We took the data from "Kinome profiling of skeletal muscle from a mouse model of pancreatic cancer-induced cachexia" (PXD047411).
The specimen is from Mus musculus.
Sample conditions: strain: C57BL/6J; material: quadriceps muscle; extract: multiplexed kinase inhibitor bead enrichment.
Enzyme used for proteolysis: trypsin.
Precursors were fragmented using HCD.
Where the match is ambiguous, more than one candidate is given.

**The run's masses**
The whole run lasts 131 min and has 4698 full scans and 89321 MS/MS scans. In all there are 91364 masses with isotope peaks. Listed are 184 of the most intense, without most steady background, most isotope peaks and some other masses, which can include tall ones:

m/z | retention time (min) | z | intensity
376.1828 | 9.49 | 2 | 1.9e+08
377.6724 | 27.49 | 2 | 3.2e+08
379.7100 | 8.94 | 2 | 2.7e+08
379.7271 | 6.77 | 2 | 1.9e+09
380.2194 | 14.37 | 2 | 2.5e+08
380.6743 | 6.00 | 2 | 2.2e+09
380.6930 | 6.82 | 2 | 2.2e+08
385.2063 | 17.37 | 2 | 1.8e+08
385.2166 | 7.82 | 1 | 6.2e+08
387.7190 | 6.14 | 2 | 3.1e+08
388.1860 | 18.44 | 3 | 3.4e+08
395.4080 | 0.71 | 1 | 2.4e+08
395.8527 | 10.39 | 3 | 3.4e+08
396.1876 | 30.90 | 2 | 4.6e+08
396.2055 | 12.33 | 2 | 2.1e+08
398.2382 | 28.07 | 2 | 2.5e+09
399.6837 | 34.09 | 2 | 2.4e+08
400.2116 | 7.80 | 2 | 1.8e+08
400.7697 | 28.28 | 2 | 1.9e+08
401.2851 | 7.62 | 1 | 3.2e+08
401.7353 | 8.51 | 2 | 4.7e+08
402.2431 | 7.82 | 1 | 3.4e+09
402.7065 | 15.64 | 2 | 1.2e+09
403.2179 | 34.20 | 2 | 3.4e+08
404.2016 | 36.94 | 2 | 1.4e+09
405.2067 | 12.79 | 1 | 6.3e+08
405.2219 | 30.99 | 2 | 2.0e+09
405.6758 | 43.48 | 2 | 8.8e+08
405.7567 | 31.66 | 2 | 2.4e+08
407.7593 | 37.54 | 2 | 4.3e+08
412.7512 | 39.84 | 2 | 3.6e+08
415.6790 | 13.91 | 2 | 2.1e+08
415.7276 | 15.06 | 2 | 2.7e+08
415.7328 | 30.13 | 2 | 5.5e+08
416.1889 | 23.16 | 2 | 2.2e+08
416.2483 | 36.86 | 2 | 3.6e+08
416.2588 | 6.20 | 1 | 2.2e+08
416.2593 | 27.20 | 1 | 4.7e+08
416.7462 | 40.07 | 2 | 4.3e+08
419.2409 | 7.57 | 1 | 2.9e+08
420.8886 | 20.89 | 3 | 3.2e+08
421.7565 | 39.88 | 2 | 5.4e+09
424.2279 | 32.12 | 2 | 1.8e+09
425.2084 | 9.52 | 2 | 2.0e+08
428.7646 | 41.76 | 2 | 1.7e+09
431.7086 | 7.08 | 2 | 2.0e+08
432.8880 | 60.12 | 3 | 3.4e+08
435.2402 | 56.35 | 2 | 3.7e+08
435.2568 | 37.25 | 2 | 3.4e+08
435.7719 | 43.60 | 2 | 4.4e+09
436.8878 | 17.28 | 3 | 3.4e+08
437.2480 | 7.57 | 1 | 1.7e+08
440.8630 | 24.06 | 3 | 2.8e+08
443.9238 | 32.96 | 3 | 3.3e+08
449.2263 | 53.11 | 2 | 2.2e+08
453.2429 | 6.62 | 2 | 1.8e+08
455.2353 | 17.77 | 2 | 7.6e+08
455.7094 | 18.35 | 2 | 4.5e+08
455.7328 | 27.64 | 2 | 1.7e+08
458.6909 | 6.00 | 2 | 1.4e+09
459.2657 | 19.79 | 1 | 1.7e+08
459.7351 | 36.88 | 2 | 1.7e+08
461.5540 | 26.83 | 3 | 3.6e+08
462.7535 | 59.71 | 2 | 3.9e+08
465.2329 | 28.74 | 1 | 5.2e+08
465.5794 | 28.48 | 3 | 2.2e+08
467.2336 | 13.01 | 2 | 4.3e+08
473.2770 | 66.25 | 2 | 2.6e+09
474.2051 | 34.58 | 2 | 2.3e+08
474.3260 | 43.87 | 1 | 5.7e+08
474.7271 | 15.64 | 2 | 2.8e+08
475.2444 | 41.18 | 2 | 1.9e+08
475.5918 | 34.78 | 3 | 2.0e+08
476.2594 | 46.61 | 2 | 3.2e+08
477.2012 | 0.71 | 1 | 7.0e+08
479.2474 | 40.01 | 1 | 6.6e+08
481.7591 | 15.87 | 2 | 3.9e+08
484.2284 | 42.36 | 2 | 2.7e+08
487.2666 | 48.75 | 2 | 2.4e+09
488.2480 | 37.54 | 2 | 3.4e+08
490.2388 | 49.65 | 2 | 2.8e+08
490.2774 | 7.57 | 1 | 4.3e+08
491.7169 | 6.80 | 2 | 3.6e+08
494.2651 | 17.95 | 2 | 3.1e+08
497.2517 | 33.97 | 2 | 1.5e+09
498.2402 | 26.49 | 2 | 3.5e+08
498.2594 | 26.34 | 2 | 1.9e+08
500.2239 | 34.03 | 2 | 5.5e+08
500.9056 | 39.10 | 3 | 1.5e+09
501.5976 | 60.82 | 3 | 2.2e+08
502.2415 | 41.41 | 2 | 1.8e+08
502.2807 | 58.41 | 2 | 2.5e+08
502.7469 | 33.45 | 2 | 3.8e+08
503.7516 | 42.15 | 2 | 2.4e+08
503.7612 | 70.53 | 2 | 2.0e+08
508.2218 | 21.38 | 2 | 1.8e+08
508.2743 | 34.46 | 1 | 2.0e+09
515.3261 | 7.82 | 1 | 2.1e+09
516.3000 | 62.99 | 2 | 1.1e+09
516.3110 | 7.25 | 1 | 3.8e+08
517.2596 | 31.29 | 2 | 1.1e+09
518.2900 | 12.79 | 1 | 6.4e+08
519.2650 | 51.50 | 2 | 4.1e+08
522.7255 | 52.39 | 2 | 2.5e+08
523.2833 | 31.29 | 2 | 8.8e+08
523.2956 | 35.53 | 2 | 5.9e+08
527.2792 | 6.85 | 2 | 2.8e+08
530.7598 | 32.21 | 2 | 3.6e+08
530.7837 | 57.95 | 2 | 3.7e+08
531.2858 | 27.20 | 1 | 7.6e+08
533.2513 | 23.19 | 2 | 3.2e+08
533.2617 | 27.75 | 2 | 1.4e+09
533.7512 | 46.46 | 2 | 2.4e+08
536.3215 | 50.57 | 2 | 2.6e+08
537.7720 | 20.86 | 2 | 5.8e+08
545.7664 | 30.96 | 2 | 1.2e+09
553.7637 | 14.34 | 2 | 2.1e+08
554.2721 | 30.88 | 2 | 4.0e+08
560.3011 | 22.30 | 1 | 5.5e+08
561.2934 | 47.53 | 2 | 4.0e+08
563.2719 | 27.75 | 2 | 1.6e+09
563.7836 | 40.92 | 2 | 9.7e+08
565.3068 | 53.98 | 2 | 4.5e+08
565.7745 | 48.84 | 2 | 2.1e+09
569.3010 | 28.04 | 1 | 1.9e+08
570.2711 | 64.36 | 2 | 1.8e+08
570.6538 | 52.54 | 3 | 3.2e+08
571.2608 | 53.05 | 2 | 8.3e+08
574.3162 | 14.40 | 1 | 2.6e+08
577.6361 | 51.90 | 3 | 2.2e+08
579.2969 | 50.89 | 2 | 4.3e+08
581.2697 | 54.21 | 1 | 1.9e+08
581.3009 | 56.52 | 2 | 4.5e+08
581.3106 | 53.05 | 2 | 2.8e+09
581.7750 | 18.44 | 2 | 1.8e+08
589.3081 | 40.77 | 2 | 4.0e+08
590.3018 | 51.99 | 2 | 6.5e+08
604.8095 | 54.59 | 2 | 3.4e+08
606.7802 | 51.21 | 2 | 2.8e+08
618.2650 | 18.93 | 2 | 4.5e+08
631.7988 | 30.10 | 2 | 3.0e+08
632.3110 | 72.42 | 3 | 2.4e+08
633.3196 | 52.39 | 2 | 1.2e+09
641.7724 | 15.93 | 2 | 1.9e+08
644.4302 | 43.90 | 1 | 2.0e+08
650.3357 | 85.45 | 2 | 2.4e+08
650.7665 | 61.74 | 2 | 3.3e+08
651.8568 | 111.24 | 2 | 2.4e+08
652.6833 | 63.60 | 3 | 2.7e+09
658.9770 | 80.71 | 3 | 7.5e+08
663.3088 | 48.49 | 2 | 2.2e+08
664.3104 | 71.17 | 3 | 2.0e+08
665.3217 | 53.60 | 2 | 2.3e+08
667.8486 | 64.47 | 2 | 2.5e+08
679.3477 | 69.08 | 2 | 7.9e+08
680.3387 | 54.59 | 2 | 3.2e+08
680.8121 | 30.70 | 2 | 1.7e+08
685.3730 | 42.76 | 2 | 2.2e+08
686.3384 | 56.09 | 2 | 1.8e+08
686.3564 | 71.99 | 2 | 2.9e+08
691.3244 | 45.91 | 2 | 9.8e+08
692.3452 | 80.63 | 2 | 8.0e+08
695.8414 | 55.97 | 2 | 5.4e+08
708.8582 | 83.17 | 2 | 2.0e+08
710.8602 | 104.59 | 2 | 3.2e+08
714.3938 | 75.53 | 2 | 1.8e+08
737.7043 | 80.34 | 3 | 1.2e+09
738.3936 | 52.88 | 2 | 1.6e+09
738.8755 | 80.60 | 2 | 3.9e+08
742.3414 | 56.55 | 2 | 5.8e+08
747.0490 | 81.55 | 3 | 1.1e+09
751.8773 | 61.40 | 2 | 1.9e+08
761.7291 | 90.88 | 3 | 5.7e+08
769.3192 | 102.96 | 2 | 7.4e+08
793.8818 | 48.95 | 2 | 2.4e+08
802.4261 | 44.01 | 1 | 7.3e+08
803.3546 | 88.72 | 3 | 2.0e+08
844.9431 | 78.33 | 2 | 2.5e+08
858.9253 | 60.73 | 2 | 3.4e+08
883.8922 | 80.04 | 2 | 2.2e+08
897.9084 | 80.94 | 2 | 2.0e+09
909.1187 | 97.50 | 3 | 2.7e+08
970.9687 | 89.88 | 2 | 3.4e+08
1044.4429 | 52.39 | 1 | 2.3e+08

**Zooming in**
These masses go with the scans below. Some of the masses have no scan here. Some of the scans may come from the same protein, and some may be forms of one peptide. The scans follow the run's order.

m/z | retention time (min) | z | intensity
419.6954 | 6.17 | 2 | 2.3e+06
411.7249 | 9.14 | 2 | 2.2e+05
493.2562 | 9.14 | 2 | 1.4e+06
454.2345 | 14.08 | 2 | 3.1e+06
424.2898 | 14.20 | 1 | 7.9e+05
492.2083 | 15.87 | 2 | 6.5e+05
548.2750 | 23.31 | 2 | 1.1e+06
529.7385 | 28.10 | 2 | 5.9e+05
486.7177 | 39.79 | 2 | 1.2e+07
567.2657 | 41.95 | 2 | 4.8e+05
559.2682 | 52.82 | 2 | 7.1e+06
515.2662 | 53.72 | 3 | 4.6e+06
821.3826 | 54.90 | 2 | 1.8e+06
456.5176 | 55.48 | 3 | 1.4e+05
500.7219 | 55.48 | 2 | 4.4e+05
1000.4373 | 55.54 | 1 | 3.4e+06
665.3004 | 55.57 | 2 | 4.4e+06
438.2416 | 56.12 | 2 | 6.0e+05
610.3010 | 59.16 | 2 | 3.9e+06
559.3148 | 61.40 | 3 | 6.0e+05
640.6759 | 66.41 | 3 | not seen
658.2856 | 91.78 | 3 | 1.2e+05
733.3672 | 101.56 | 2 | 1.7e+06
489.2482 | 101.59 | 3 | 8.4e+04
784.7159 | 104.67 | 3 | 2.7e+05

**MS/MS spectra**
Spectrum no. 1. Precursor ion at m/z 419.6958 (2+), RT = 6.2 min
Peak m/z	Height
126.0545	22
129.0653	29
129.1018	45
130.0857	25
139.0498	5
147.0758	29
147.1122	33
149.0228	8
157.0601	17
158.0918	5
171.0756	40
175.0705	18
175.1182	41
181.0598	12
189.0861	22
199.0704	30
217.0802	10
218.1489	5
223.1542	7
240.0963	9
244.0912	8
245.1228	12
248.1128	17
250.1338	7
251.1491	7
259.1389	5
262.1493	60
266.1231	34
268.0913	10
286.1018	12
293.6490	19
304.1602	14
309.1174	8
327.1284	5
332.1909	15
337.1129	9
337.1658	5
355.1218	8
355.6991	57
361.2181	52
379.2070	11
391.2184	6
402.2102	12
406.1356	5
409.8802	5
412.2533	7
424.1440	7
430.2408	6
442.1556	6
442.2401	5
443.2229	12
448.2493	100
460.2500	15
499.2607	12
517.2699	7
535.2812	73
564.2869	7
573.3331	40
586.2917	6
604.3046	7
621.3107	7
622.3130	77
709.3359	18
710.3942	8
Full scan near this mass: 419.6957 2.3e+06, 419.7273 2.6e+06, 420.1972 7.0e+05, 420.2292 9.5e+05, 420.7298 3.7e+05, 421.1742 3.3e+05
Peak annotations: int SS-CO = 147.0758, int SS-H2O = 157.0601, y_1-NH3 = 158.0918, int SS = 175.0705, y_1 = 175.1182, a_2 = 189.0861, b_2-H2O = 199.0704, b_2 = 217.0802, y_2-NH3 = 245.1228, y_5-H2O 2+ = 259.1389, y_2 = 262.1493, b_3-H2O = 286.1018, y_3 = 361.2181, y_4-H2O = 430.2408, y_4 = 448.2493, y_5-H2O = 517.2699, y_5 = 535.2812, y_6-H2O = 604.3046, y_6 = 622.3130
Candidates, best first:
1) ESSSSVSR (99%)
Protein: Titin (Ttn, A2ASS6)
Apparently also in the isolation window: QHLPSTR (2+), giving b_2 = 266.1231, b_3 = 379.2070, y_4 = 460.2500, y_5 = 573.3331, y_6 = 710.3942

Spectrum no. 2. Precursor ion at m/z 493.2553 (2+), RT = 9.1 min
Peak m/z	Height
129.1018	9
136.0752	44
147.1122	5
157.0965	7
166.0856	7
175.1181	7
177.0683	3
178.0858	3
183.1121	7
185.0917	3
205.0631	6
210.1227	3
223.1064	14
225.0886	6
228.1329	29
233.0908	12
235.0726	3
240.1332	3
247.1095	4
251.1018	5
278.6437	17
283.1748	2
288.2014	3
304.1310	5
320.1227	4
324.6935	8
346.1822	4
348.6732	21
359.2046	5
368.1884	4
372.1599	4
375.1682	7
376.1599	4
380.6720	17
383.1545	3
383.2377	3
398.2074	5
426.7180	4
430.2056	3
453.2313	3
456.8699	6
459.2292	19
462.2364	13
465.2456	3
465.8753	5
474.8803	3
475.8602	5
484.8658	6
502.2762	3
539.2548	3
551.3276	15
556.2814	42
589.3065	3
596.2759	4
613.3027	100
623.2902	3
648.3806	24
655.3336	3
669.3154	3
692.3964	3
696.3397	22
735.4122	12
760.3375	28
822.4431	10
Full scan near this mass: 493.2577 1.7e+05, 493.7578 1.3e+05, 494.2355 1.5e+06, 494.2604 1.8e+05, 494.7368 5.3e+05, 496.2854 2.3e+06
Peak annotations: y_1-H2O = 129.1018, immonium Y = 136.0752, y_1 = 147.1122, a_2 = 223.1064, b_2-H2O = 233.0908, b_2 = 251.1018, b_3-H2O = 320.1227, y_6 2+ = 324.6935, y_7-H2O 2+ = 359.2046, y_3 = 383.2377, int PPAHV = 502.2762, y_5 = 551.3276, y_6 = 648.3806, y_7 = 735.4122, y_8 = 822.4431
Candidates, best first:
1) YSSPPAHVK (99%)
Protein: Titin (Ttn, A2ASS6)

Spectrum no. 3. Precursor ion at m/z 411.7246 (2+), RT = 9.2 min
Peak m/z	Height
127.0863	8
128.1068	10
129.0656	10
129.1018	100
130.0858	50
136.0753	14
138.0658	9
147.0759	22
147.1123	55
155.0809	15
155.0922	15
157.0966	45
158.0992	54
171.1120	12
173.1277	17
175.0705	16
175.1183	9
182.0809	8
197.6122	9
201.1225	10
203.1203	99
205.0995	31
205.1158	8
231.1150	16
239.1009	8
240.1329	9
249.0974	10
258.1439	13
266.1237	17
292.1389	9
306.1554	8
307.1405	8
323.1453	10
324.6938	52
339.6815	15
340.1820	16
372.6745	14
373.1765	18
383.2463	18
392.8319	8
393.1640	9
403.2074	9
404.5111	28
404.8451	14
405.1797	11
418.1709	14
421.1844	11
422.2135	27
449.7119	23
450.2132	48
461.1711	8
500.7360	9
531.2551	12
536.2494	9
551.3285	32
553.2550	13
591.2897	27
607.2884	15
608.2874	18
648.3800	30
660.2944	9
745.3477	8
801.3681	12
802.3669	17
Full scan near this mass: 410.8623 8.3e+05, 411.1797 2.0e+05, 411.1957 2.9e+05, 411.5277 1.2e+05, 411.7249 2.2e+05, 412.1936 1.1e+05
Against scan 2, this peptide measures about 163.06 Da lighter. The two peak together, so the shorter may have broken off the longer in the ion source. Recurring here: that scan's y_1, y_5, y_6 and y_6 2+.
Peak annotations: y_1-H2O = 129.1018, y_1-NH3 = 130.0858, a_2 = 147.0759, y_1 = 147.1123, b_2 = 175.0705, int PAH = 306.1554, y_6 2+ = 324.6938, int PPAH = 403.2074, y_5 = 551.3285, y_6 = 648.3800
Candidates, best first:
1) SSPPAHVK (95%)
Protein: Titin (Ttn, A2ASS6)

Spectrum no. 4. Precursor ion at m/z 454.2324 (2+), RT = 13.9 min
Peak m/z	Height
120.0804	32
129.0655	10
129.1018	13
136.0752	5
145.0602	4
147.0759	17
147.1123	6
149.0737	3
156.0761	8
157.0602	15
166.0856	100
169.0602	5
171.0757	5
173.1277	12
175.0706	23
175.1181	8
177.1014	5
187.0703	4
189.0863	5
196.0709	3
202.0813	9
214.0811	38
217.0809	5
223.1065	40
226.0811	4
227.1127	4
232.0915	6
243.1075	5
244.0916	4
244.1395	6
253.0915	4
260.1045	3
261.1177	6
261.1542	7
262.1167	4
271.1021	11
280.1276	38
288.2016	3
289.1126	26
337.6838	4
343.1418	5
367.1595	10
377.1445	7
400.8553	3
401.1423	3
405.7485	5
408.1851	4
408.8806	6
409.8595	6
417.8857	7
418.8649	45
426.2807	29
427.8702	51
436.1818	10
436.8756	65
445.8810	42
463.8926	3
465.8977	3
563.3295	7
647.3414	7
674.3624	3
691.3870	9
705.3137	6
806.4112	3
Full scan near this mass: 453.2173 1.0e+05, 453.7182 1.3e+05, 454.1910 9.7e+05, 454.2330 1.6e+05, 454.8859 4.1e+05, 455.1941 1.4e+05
Peak annotations: y_1-H2O = 129.1018, immonium Y = 136.0752, y_1 = 147.1123, a_2 = 189.0863, b_2 = 217.0809, y_5-NH3 2+ = 337.6838, y_4 = 563.3295, y_5-NH3 = 674.3624, y_5 = 691.3870, y_6 = 806.4112
Candidates, best first:
1) TDQYRPK (60%)
Protein: Titin (Ttn, A2ASS6), if the peptide is right

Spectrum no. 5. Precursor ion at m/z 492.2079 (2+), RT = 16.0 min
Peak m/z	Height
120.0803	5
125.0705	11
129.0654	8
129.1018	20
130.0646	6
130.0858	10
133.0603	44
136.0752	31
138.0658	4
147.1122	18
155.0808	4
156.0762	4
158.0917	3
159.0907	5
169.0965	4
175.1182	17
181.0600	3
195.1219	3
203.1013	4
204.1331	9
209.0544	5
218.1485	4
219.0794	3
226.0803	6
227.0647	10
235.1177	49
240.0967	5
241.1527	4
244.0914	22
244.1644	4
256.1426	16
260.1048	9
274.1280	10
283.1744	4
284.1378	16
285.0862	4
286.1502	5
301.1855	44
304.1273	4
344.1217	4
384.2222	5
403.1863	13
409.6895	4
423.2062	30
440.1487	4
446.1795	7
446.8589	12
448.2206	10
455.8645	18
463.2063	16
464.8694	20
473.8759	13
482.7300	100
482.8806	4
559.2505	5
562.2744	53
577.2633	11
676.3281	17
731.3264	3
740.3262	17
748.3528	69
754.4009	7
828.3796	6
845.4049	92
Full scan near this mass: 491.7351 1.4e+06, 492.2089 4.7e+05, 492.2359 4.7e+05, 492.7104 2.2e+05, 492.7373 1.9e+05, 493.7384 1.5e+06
Peak annotations: y_1-H2O = 129.1018, y_1-NH3 = 130.0858, immonium Y = 136.0752, y_1 = 147.1122, y_2 = 204.1331, b_2-H2O = 226.0803, b_2-NH3 = 227.0647, b_2 = 244.0914, y_3-H2O = 283.1744, y_3 = 301.1855, y_4-CH4SO = 384.2222, y_4 = 448.2206, y_5-H2O = 559.2505, y_5 = 577.2633, y_6-CH4SO = 676.3281, y_6 = 740.3262
Candidates, best first:
1) DQYEM[Oxidation]PGK (99%)
Protein: Titin (Ttn, A2ASS6)
Apparently also in the isolation window: HPWVC[Carbamidomethyl]QR (2+), giving y_1 = 175.1182, b_2 = 235.1177, y_3 = 463.2063, y_4 = 562.2744, y_5 = 748.3528, y_6 = 845.4049

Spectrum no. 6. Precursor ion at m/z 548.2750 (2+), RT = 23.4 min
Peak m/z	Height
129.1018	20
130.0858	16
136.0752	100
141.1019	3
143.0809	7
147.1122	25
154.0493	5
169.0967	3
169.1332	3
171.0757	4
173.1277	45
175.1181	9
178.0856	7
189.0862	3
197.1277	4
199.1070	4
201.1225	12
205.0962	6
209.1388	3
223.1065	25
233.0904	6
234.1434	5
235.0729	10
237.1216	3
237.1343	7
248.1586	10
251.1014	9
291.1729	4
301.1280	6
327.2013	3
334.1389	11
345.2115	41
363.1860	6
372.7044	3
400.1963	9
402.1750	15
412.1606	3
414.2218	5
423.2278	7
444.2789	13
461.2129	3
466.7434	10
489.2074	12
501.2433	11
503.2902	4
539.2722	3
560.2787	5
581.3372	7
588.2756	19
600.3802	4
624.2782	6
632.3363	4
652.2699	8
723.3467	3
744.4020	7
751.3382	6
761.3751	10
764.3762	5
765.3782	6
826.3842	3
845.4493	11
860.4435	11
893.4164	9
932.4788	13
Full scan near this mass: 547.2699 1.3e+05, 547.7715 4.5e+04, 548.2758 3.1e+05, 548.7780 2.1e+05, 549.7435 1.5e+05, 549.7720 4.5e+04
Peak annotations: y_1-H2O = 129.1018, y_1-NH3 = 130.0858, immonium Y = 136.0752, y_1 = 147.1122, int VP-CO = 169.1332, int ST-H2O = 171.0757, int ST = 189.0862, int VP = 197.1277, int PT = 199.1070, int HV-CO = 209.1388, a_2 = 223.1065, b_2-H2O = 233.0904, int HV = 237.1343, y_2 = 248.1586, b_2 = 251.1014, y_5 2+ = 291.1729, int YH = 301.1280, y_3-H2O = 327.2013, b_3-H2O = 334.1389, y_3 = 345.2115, y_6 2+ = 372.7044, int YHV = 400.1963, int TYH = 402.1750, y_7-H2O 2+ = 414.2218, y_7 2+ = 423.2278, y_4 = 444.2789, y_8 2+ = 466.7434, int STYH = 489.2074, int TYHV = 501.2433, precursor-H2O 2+ = 539.2722, y_5 = 581.3372, a_5 = 624.2782, b_5 = 652.2699, a_6 = 723.3467, y_6 = 744.4020, b_6 = 751.3382, y_7 = 845.4493, y_8 = 932.4788
Candidates, best first:
1) YSTYHVPTK (99%)
Protein: Titin (Ttn, A2ASS6)
Apparently also in the isolation window: SM[Oxidation]VEEGTGLR (2+), giving y_1 = 175.1181, b_2 = 235.0729, y_5 = 503.2902, y_6 = 632.3363, y_7 = 761.3751, y_8 = 860.4435

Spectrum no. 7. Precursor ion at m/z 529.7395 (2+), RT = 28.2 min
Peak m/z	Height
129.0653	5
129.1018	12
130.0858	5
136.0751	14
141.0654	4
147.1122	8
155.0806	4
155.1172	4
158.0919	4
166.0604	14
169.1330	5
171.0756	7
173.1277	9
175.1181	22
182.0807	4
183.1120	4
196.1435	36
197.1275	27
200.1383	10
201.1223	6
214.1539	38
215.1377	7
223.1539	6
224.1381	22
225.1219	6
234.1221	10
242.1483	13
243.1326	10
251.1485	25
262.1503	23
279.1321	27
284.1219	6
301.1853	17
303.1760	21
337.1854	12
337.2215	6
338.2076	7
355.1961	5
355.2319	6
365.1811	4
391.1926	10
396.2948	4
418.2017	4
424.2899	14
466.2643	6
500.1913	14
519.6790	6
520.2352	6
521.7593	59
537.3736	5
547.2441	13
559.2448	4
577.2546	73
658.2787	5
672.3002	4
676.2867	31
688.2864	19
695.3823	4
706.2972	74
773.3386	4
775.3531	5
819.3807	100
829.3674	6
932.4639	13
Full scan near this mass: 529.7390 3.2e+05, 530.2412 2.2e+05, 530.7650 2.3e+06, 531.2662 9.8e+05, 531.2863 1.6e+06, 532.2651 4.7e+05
Peak annotations: a_2 = 155.0806, y_1-NH3 = 158.0919, y_1 = 175.1181, b_3 = 284.1219, y_2 = 303.1760, b_4-H2O = 365.1811, y_3 = 418.2017, y_4 = 547.2441, y_5-H2O = 658.2787, y_5 = 676.2867, y_6 = 775.3531
Candidates, best first:
1) [Gln->pyro-Glu]-QATVEEDQR (90%)
Protein: Titin (Ttn, A2ASS6)

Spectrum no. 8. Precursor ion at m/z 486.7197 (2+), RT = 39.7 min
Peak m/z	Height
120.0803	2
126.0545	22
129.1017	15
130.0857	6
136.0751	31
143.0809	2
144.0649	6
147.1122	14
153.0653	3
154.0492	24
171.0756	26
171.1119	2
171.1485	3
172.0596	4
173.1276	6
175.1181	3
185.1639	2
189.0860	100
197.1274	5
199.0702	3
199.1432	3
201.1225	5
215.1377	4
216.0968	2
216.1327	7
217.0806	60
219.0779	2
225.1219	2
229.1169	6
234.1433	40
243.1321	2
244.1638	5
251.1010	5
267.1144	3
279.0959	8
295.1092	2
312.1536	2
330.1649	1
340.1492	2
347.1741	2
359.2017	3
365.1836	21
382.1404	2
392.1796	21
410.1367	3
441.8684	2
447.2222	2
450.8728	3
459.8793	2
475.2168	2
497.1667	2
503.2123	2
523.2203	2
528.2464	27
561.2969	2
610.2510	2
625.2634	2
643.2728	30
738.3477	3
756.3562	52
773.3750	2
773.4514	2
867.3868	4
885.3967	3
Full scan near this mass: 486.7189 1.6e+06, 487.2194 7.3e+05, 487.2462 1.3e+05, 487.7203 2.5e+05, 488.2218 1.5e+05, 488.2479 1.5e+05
Peak annotations: y_1-H2O = 129.1017, y_1-NH3 = 130.0857, immonium Y = 136.0751, y_1 = 147.1122, a_2 = 189.0860, b_2-H2O = 199.0702, int LD-CO = 201.1225, int EL-CO = 215.1377, y_2-H2O = 216.1327, b_2 = 217.0806, int MS = 219.0779, int EL-H2O = 225.1219, int LD = 229.1169, y_2 = 234.1433, int EL = 243.1321, int DY-CO = 251.1010, int YM-CO = 267.1144, int DY = 279.0959, int YM = 295.1092, b_3-H2O = 312.1536, b_3 = 330.1649, y_3-H2O = 347.1741, y_3 = 365.1836, int YMS = 382.1404, int LDY = 392.1796, int DYM = 410.1367, int DYMS = 497.1667, int LDYM = 523.2203, y_4 = 528.2464, y_5-H2O = 625.2634, y_5 = 643.2728, y_6-H2O = 738.3477, y_6 = 756.3562, y_7-H2O = 867.3868, y_7 = 885.3967
Candidates, best first:
1) SELDYMSK (99%)
Protein: Titin (Ttn, A2ASS6)

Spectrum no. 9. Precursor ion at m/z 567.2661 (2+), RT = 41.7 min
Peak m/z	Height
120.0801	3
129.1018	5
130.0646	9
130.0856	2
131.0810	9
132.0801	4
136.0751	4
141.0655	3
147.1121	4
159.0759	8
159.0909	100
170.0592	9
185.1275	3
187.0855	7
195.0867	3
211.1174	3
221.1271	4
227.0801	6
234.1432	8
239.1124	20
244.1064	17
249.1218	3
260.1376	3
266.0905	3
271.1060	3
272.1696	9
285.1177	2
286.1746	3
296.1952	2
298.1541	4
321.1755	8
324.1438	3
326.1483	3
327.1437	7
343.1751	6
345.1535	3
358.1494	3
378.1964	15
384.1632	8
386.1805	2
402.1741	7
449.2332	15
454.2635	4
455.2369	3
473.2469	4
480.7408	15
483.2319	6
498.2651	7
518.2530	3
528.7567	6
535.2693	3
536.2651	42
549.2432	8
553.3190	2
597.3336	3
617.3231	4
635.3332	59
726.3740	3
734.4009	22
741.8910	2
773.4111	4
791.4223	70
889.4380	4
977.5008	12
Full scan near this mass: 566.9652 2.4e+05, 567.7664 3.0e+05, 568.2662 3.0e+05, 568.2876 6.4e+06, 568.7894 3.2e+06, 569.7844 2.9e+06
Peak annotations: immonium Y = 136.0751, y_2 = 272.1696, y_4 = 498.2651, precursor-CH4SO 2+ = 535.2693, y_5 = 597.3336, y_6 = 726.3740, y_7 = 889.4380
Candidates, best first:
1) M[Oxidation]PYEVPEPR (90%)
Protein: Titin (Ttn, A2ASS6)

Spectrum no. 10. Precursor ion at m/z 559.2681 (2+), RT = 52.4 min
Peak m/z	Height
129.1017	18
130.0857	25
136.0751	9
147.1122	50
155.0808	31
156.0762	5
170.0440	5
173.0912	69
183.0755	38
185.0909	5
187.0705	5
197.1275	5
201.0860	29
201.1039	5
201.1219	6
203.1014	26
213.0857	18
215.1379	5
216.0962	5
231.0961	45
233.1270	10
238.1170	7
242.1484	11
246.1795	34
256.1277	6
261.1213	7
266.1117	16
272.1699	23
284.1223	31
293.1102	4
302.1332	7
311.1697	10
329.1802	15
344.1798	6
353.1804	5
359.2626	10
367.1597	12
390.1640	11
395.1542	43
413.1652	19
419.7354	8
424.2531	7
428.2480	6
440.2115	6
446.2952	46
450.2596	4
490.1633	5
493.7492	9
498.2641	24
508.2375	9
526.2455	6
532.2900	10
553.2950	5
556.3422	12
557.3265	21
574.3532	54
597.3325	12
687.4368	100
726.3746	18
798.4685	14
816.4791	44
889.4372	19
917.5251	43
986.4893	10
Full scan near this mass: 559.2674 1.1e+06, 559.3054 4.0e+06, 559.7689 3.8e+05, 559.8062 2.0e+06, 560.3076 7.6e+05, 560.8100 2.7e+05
Relative to scan 9, the neutral mass is about 16.00 Da lighter. Recurring here: that scan's y_2, y_4, y_5, y_6 and y_7.
Peak annotations: immonium Y = 136.0751, a_2 = 201.1039, y_2 = 272.1699, y_8 2+ = 493.7492, y_4 = 498.2641, y_5 = 597.3325, y_6 = 726.3746, y_7 = 889.4372, y_8 = 986.4893
Candidates, best first:
1) MPYEVPEPR (90%)
Protein: Titin (Ttn, A2ASS6)
Apparently also in the isolation window: EATELQSIVK (2+), giving y_1 = 147.1122, b_2 = 201.0860, y_2 = 246.1795, b_3 = 302.1332, y_3 = 359.2626, y_4 = 446.2952, y_5 = 574.3532, y_6 = 687.4368, y_7 = 816.4791, y_8 = 917.5251

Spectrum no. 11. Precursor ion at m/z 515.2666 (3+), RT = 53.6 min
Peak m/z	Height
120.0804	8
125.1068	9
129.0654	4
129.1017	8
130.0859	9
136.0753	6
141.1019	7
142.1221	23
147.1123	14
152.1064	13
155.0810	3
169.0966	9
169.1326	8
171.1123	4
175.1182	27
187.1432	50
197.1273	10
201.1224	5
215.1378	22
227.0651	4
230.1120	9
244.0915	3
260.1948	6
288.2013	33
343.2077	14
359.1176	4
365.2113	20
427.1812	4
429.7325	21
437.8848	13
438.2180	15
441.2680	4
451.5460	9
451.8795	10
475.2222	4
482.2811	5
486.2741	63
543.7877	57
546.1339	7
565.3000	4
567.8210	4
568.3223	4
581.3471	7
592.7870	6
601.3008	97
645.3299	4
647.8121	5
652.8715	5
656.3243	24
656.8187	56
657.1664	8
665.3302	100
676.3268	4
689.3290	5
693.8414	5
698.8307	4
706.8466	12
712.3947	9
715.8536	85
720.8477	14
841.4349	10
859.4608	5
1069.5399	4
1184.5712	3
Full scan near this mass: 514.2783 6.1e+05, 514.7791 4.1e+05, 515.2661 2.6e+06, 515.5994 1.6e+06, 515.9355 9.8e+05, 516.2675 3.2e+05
Peak annotations: int PA-CO = 141.1019, int PA = 169.0966, y_1 = 175.1182, a_2 = 187.1432, b_2-H2O = 197.1273, b_2 = 215.1378, int TQ = 230.1120, int QD = 244.0915, y_3 = 343.2077, int QDD = 359.1176, y_6 2+ = 365.2113, y_7 2+ = 429.7325, y_4-NH3 = 482.2811, y_8 2+ = 486.2741, y_9 2+ = 543.7877, y_5-NH3 = 581.3471, b_10-NH3 2+ = 592.7870, b_10 2+ = 601.3008, y_11-H2O 2+ = 656.3243, y_11-NH3 2+ = 656.8187, y_11 2+ = 665.3302, y_12-H2O 2+ = 706.8466, y_6-NH3 = 712.3947, y_12 2+ = 715.8536, y_7-NH3 = 841.4349, y_9-NH3 = 1069.5399
Candidates, best first:
1) LTQDDLEMVRPAR (99%)
Protein: Titin (Ttn, A2ASS6)

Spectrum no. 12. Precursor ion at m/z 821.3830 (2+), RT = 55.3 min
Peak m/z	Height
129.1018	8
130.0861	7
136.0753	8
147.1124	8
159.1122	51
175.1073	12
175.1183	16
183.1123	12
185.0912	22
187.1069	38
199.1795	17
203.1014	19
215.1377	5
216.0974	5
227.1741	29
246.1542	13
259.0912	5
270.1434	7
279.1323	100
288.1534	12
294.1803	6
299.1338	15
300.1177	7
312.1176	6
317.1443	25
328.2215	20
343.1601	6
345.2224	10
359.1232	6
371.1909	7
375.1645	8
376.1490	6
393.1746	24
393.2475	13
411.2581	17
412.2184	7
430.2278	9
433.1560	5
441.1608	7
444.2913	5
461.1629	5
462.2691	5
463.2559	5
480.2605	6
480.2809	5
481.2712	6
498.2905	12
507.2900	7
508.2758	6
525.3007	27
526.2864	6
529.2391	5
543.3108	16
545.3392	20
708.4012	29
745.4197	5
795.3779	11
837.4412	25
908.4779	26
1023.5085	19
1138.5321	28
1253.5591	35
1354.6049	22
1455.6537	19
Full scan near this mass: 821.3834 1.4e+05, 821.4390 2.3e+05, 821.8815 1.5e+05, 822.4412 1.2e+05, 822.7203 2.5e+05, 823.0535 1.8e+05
Peak annotations: immonium Y = 136.0753, a_2 = 159.1122, int TT-CO = 175.1073, y_1 = 175.1183, int TT-H2O = 185.0912, b_2 = 187.1069, int TT = 203.1014, y_2 = 246.1542, b_3-H2O = 270.1434, b_3 = 288.1534, y_3 = 345.2224, b_4-H2O = 371.1909, int TTDD = 433.1560, y_4 = 444.2913, int YTVV = 463.2559, y_5 = 545.3392, y_6 = 708.4012, y_7 = 837.4412, y_8 = 908.4779, y_9 = 1023.5085, y_10 = 1138.5321, y_11 = 1253.5591, y_12 = 1354.6049, y_13 = 1455.6537
Candidates, best first:
1) SVTTDDDAEYTVVAR (99%)
Protein: Titin (Ttn, A2ASS6)

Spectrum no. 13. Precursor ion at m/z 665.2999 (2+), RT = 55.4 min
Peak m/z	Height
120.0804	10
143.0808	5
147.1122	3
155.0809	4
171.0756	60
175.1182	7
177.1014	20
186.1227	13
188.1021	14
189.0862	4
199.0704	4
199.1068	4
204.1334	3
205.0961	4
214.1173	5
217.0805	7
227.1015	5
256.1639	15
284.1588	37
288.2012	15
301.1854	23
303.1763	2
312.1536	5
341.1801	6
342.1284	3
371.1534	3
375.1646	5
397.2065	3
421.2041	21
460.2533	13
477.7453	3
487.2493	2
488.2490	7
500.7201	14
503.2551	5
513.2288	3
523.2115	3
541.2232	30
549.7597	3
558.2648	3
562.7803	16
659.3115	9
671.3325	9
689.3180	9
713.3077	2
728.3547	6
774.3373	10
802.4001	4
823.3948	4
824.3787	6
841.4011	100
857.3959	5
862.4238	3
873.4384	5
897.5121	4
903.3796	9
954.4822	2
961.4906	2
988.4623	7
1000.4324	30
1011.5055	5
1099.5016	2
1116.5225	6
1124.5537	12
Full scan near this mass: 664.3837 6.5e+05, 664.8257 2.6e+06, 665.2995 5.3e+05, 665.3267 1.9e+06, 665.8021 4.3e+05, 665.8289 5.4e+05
Peak annotations: y_1 = 175.1182, a_2 = 189.0862, b_2-H2O = 199.0704, b_2 = 217.0805, b_3-H2O = 312.1536, y_8 2+ = 500.7201, y_4 = 558.2648, y_5 = 659.3115, y_6 = 774.3373, y_7 = 903.3796, y_8 = 1000.4324
Candidates, best first:
1) DTLPEDTGYYR (99%)
Protein: Titin (Ttn, A2ASS6)
Apparently also in the isolation window: NVQDAIADAEQR (2+), giving b_2 = 214.1173, y_2 = 303.1763, y_4 = 503.2551, y_6 = 689.3180, y_7 = 802.4001, y_8 = 873.4384, y_9 = 988.4623, y_10 = 1116.5225

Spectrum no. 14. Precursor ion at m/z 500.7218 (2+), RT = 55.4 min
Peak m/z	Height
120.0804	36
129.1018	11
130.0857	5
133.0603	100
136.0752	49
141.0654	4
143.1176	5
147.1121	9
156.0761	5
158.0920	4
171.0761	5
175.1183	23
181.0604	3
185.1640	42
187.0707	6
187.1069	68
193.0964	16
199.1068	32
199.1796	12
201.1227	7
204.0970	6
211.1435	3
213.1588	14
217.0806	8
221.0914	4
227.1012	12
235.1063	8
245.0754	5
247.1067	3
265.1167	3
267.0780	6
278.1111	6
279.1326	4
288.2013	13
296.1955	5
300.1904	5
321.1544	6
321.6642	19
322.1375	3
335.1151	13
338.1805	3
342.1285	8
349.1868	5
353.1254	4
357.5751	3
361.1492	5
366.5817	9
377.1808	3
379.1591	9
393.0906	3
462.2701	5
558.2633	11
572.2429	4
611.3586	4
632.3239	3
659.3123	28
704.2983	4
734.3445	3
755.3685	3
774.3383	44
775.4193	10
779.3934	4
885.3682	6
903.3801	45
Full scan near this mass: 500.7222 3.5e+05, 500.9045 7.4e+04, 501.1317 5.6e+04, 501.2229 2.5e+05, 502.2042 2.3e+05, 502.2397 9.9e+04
Relative to scan 13, the neutral mass is about 329.16 Da lighter. Shared peaks include scan 13's y_1, y_4, y_5, y_6 and y_7.
Peak annotations: immonium Y = 136.0752, y_1-NH3 = 158.0920, y_1 = 175.1183, a_2 = 199.1068, b_2 = 227.1012, y_2-NH3 = 321.1544, int TGY = 322.1375, y_2 = 338.1805, b_3 = 342.1285, y_6-NH3 2+ = 379.1591, y_4 = 558.2633, y_5 = 659.3123, y_6 = 774.3383, y_7-H2O = 885.3682, y_7 = 903.3801
Candidates, best first:
1) PEDTGYYR (99%)
Protein: Titin (Ttn, A2ASS6)

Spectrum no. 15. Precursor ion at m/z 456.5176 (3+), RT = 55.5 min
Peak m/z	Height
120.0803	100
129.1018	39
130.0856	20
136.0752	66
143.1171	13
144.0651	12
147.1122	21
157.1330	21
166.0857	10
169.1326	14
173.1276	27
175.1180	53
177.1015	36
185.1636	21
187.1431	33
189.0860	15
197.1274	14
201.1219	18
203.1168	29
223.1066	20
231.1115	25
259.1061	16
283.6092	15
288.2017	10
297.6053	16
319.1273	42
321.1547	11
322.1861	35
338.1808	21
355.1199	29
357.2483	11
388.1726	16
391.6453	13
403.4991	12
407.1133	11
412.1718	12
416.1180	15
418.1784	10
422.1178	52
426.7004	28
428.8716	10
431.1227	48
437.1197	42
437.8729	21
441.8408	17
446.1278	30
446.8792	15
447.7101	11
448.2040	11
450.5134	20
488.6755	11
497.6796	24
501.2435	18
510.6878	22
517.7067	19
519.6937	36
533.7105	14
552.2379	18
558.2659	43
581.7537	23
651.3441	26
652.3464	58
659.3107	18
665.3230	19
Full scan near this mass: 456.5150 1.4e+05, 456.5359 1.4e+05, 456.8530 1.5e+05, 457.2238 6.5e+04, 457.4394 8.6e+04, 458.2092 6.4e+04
Relative to scan 13, the neutral mass is about 37.95 Da heavier. Recurring here: scan 13's y_1, y_4 and y_5. Shifted by that mass, divided by the ion's charge: scan 13's y_8 2+ to 519.6937.
Peak annotations: immonium Y = 136.0752, y_1 = 175.1180, a_2 = 189.0860, y_2-NH3 = 321.1547, y_2 = 338.1808, y_10 3+ = 418.1784, precursor-H2O 3+ = 450.5134, y_3 = 501.2435, y_8-H2O 2+ = 510.6878, y_8 2+ = 519.6937, y_4 = 558.2659, y_5 = 659.3107
Candidates, best first:
1) DTLPEDTGYYR and a calcium ion in place of two protons (+37.947 Da), position not fixed by the fragments (90%)
Protein: Titin (Ttn, A2ASS6)

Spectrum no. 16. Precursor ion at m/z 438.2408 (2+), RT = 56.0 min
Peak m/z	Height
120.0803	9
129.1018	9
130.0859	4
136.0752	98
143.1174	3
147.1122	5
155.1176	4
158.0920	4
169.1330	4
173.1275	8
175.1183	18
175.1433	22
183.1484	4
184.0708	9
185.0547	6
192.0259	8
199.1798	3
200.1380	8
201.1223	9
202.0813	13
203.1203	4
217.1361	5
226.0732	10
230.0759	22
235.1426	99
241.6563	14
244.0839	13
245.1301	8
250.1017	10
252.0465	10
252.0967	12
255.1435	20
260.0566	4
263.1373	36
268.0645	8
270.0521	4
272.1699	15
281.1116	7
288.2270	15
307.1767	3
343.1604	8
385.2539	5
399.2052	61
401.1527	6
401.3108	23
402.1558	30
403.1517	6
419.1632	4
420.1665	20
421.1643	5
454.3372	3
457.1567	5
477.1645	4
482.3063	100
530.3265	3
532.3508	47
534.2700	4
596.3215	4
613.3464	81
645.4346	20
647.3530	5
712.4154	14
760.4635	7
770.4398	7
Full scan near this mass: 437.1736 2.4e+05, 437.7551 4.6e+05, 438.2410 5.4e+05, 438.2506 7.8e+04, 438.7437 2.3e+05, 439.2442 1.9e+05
Peak annotations: immonium Y = 136.0752, y_1-NH3 = 158.0920, y_1 = 175.1183, a_2 = 235.1426, y_4 2+ = 241.6563, b_2-H2O = 245.1301, y_2-NH3 = 255.1435, b_2 = 263.1373, y_2 = 272.1699, y_5 2+ = 307.1767, y_3 = 385.2539, y_4 = 482.3063, y_5-NH3 = 596.3215, y_5 = 613.3464, y_6 = 712.4154
Candidates, best first:
1) YVMPLPR (99%)
Protein: Titin (Ttn, A2ASS6)

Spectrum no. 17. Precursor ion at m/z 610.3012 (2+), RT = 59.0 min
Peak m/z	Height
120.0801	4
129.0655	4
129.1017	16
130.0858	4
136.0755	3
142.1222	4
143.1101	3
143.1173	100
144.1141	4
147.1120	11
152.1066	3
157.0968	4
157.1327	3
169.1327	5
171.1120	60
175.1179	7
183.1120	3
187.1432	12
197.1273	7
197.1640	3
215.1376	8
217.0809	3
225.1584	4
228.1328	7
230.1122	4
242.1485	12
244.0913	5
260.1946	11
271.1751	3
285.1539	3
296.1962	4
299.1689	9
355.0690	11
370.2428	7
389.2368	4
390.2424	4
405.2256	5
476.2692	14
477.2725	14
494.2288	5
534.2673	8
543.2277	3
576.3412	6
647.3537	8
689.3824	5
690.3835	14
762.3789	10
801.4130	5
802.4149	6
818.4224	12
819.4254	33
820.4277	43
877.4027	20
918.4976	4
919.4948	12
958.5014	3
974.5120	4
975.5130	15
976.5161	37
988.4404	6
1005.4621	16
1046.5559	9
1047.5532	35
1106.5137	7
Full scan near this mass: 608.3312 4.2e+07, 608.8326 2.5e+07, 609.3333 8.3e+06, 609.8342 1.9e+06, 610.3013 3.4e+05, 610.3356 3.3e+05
Peak annotations: y_1 = 175.1179, a_2 = 187.1432, b_2-H2O = 197.1273, b_2 = 215.1376, y_3 = 405.2256, y_8-H2O 2+ = 494.2288, y_4 = 534.2673, y_5 = 647.3537, y_6 = 762.3789, y_7 = 877.4027, y_8-NH3 = 988.4404, y_8 = 1005.4621, y_9 = 1106.5137
Candidates, best first:
1) LTQDDLEMVR (99%)
Protein: Titin (Ttn, A2ASS6)

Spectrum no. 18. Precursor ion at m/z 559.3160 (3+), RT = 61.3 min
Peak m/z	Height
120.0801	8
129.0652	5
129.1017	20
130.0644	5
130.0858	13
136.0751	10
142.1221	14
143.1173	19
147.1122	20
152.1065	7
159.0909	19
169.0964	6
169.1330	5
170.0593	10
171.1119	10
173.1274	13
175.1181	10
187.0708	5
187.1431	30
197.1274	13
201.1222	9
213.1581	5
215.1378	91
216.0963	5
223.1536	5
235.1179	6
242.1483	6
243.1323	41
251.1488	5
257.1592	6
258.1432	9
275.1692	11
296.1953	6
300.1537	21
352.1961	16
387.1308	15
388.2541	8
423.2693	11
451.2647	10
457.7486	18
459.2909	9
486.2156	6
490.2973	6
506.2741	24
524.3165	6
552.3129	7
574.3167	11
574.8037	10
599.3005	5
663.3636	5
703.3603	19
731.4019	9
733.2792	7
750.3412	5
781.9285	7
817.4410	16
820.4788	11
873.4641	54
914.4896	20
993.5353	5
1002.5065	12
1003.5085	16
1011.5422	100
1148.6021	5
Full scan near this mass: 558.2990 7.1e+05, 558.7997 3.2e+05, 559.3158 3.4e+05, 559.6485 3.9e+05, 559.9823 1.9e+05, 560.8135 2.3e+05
Peak annotations: int TV-CO = 173.1274, y_1 = 175.1181, a_2 = 187.1431, b_2-H2O = 197.1274, int TV = 201.1222, b_2 = 215.1378, int LH-CO = 223.1536, int HP = 235.1179, int LH = 251.1488, b_3-H2O = 296.1953, int TLH = 352.1961, int VTLH = 451.2647, y_8 2+ = 457.7486, y_4 = 490.2973, y_9 2+ = 506.2741, y_10 2+ = 574.8037, y_6-NH3 = 703.3603, y_13 2+ = 731.4019, y_14 2+ = 781.9285, y_7 = 817.4410, y_8 = 914.4896, y_9-H2O = 993.5353, y_9 = 1011.5422, y_10 = 1148.6021
Candidates, best first:
1) LTVTLHPPPTETTLR (99%)
Protein: Titin (Ttn, A2ASS6)

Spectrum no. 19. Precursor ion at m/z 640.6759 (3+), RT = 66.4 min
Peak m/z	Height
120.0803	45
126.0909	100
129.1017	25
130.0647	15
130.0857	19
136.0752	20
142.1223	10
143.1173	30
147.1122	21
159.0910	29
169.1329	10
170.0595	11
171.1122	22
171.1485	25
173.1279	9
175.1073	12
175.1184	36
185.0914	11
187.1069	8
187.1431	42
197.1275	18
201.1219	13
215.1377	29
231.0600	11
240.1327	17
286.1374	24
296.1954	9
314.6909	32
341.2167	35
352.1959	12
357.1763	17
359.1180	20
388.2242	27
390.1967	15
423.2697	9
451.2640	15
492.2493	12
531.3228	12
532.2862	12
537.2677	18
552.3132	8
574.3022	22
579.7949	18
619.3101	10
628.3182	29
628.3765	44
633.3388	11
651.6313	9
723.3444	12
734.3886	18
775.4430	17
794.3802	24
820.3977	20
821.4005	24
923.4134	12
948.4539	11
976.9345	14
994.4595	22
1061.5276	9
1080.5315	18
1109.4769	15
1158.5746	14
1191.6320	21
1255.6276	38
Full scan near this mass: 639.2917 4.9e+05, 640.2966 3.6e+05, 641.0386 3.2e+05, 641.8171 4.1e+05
Against scan 18, this peptide measures about 244.08 Da heavier. The peaks in common include scan 18's b_2. Moved by the same mass, divided by the ion's charge: scan 18's y_4 to 734.3886 (y_6 here), y_7 to 1061.5276 (y_9 here), y_8 to 1158.5746 (y_10 here), y_8 2+ to 579.7949 (y_10 2+ here), y_9 to 1255.6276 (y_11 here).
Peak annotations: a_2 = 187.1431, b_2-H2O = 197.1275, b_2 = 215.1377, b_3-H2O = 296.1954, y_4 = 532.2862, y_10 2+ = 579.7949, y_11-H2O 2+ = 619.3101, y_11 2+ = 628.3182, y_5 = 633.3388, y_6 = 734.3886, y_9 = 1061.5276, y_10 = 1158.5746, y_11 = 1255.6276
Candidates, best first:
1) LTVTLHPPPTETTLRP[Oxidation]M (85%)
Protein: Titin (Ttn, A2ASS6)

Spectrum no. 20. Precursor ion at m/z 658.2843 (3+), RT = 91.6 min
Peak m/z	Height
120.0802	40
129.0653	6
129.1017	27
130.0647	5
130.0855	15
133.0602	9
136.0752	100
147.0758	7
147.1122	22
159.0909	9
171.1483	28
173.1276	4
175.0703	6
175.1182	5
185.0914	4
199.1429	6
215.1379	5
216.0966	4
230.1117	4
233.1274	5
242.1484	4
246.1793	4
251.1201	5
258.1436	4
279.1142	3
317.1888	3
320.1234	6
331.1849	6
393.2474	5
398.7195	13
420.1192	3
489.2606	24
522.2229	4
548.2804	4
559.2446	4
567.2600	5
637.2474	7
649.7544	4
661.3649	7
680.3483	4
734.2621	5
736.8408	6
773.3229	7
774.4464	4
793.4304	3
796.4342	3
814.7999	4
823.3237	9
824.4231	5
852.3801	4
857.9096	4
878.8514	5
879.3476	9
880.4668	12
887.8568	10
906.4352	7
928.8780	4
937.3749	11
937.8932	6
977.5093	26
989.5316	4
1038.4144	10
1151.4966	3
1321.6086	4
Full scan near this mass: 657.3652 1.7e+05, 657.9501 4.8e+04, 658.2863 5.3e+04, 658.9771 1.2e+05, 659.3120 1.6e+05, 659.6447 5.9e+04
Peak annotations: immonium F = 120.0802, y_1-H2O = 129.1017, y_1-NH3 = 130.0855, immonium Y = 136.0752, int SS-CO = 147.0758, y_1 = 147.1122, a_2 = 171.1483, int SS = 175.0703, b_2 = 199.1429, y_2 = 246.1793, y_3 = 393.2474, y_13 2+ = 773.3229, y_15-H2O 2+ = 878.8514, y_15-NH3 2+ = 879.3476, y_15 2+ = 887.8568, y_16-NH3 2+ = 928.8780
Candidates, best first:
1) VVNDYGEDSSYAELFVK, carrying a calcium ion in place of two protons (+37.947 Da) at an undetermined site (40%)
Protein: Titin (Ttn, A2ASS6), if the peptide is right

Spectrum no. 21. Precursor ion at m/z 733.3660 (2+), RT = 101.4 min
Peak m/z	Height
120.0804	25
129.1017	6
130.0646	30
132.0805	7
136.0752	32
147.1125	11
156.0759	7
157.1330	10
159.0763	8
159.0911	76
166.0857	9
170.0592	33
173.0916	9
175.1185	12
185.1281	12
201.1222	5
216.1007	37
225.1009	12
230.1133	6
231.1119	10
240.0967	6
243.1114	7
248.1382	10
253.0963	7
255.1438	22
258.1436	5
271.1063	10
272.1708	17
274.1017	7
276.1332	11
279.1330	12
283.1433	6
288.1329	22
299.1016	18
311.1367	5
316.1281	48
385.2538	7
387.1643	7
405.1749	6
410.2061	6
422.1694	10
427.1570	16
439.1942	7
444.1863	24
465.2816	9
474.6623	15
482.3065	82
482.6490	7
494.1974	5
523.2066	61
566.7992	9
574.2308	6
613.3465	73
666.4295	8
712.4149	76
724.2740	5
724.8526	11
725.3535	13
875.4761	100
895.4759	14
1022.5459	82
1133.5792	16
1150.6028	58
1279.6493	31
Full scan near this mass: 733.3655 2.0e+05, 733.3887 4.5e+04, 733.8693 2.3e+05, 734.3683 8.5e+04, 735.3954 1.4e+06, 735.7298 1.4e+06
Compared with scan 16, this peptide measures about 590.25 Da heavier. The peaks in common include scan 16's y_1, y_2, y_3, y_4, y_5 and y_6.
Peak annotations: immonium F = 120.0804, immonium Y = 136.0752, immonium W = 159.0911, y_1 = 175.1185, int QF-CO = 248.1382, y_2-NH3 = 255.1438, y_2 = 272.1708, int QF = 276.1332, int FY-CO = 283.1433, a_2 = 288.1329, int FY = 311.1367, b_2 = 316.1281, y_3 = 385.2538, int EQF-H2O = 387.1643, int EQF = 405.1749, int FYV = 410.2061, b_3-NH3 = 427.1570, int QFY = 439.1942, b_3 = 444.1863, y_4-NH3 = 465.2816, y_4 = 482.3065, b_4-NH3 = 574.2308, y_5 = 613.3465, y_6 = 712.4149, precursor-NH3 2+ = 724.8526, precursor-NH3 2+ M+1 = 725.3535, y_7 = 875.4761, y_8 = 1022.5459, y_9-NH3 = 1133.5792, y_9 = 1150.6028, y_10 = 1279.6493
Candidates, best first:
1) WEQFYVMPLPR (99%)
Protein: Titin (Ttn, A2ASS6)

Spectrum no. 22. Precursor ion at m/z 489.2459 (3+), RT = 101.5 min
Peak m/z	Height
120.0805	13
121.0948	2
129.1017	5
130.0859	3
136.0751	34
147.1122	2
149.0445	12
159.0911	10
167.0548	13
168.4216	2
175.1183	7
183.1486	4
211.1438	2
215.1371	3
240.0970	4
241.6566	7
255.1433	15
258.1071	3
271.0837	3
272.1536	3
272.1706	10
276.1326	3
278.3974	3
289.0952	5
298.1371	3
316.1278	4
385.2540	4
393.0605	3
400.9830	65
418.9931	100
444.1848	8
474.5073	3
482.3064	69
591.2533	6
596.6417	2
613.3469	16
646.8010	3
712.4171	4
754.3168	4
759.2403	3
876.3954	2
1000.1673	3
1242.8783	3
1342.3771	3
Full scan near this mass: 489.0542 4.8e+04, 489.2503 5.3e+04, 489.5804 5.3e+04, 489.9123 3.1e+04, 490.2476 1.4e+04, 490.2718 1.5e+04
The same neutral mass as scan 21, at another charge and at about the same time. The peaks in common include that scan's b_2, b_3, y_1, y_2, y_3, y_4, y_5 and y_6.
Peak annotations: immonium F = 120.0805, immonium Y = 136.0751, immonium W = 159.0911, y_1 = 175.1183, int PL-CO = 183.1486, int PL = 211.1438, int EQ-H2O = 240.0970, y_4 2+ = 241.6566, y_2-NH3 = 255.1433, int EQ = 258.1071, y_2 = 272.1706, int QF = 276.1326, b_2 = 316.1278, y_3 = 385.2540, b_3 = 444.1848, y_4 = 482.3064, b_4 = 591.2533, y_5 = 613.3469, y_6 = 712.4171, b_5 = 754.3168
Candidates, best first:
1) WEQFYVMPLPR (99%)
Protein: Titin (Ttn, A2ASS6)

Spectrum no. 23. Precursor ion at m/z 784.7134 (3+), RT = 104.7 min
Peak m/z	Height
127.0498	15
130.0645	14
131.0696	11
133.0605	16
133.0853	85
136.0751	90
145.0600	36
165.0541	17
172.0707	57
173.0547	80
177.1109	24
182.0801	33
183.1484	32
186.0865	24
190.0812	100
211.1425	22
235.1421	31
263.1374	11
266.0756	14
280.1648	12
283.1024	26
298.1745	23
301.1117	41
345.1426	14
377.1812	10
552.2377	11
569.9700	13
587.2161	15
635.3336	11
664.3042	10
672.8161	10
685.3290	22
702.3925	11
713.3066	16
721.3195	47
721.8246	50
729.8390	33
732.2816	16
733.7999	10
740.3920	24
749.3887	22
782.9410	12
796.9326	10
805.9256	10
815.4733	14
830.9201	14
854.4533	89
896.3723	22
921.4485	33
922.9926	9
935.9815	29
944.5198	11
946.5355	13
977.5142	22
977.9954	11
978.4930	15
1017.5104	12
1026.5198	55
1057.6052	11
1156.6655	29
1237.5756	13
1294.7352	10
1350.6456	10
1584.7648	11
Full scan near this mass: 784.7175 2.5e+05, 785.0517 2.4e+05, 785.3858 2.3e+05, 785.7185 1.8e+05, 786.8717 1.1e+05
Peak annotations: immonium Y = 136.0751, a_2 = 145.0600, b_2 = 173.0547, y_1 = 182.0801, int PLS-H2O = 280.1648, b_3-H2O = 283.1024, int PLS = 298.1745, b_3 = 301.1117, y_2 = 345.1426, y_7 = 896.3723, y_16 2+ = 921.4485, y_17 2+ = 977.9954, y_17 2+ M+1 = 978.4930, y_18-H2O 2+ = 1017.5104, y_18 2+ = 1026.5198, y_10 = 1237.5756, y_11 = 1350.6456, y_13 = 1584.7648
Candidates, best first:
1) DGQPLSLGPHIEIVHEGLDYY (99%)
Protein: Titin (Ttn, A2ASS6)

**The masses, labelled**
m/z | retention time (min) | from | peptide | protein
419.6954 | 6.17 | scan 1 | ESSSSVSR | Ttn
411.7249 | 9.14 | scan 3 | SSPPAHVK | Ttn
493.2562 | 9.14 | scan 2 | YSSPPAHVK | Ttn
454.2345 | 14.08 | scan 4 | TDQYRPK (uncertain) | Ttn, if the peptide is right
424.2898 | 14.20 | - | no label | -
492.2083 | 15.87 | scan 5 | DQYEM[Oxidation]PGK | Ttn
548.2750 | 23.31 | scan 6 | YSTYHVPTK | Ttn
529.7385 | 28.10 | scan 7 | [Gln->pyro-Glu]-QATVEEDQR | Ttn
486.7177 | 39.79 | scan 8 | SELDYMSK | Ttn
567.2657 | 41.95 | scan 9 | M[Oxidation]PYEVPEPR | Ttn
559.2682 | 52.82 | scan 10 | MPYEVPEPR | Ttn
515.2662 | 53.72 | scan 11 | LTQDDLEMVRPAR | Ttn
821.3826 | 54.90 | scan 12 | SVTTDDDAEYTVVAR | Ttn
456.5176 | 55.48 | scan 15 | DTLPEDTGYYR with a calcium ion in place of two protons (+37.947 Da); the site is not settled | Ttn
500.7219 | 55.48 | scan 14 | PEDTGYYR | Ttn
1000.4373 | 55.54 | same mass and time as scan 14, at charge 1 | PEDTGYYR | Ttn
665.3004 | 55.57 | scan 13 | DTLPEDTGYYR | Ttn
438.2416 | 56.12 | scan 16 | YVMPLPR | Ttn
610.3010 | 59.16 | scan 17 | LTQDDLEMVR | Ttn
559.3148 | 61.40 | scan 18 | LTVTLHPPPTETTLR | Ttn
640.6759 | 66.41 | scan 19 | LTVTLHPPPTETTLRP[Oxidation]M | Ttn
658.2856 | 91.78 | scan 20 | VVNDYGEDSSYAELFVK with a calcium ion in place of two protons (+37.947 Da); the site is not settled (only a guess) | Ttn, if the peptide is right
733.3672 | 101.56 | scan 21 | WEQFYVMPLPR | Ttn
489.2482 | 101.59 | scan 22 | WEQFYVMPLPR | Ttn
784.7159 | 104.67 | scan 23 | DGQPLSLGPHIEIVHEGLDYY | Ttn

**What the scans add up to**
- Scans 1, 2, 3, 5, 6, 7, 8, 9, 10, 11, 12, 13, 14, 15, 16, 17, 18, 19, 21, 22 and 23: 18 peptides of Titin (Ttn, A2ASS6). These scans cover residues 33542-33556, 33568-33584, 33619-33639, 33645-33655, 33758-33766, 33770-33778, 33796-33803, 33820-33830, 33844-33856, 33931-33939, 33949-33957, 34009-34016 and 34049-34056 of its 35213 residues. Scans 4 and 20 may belong here too.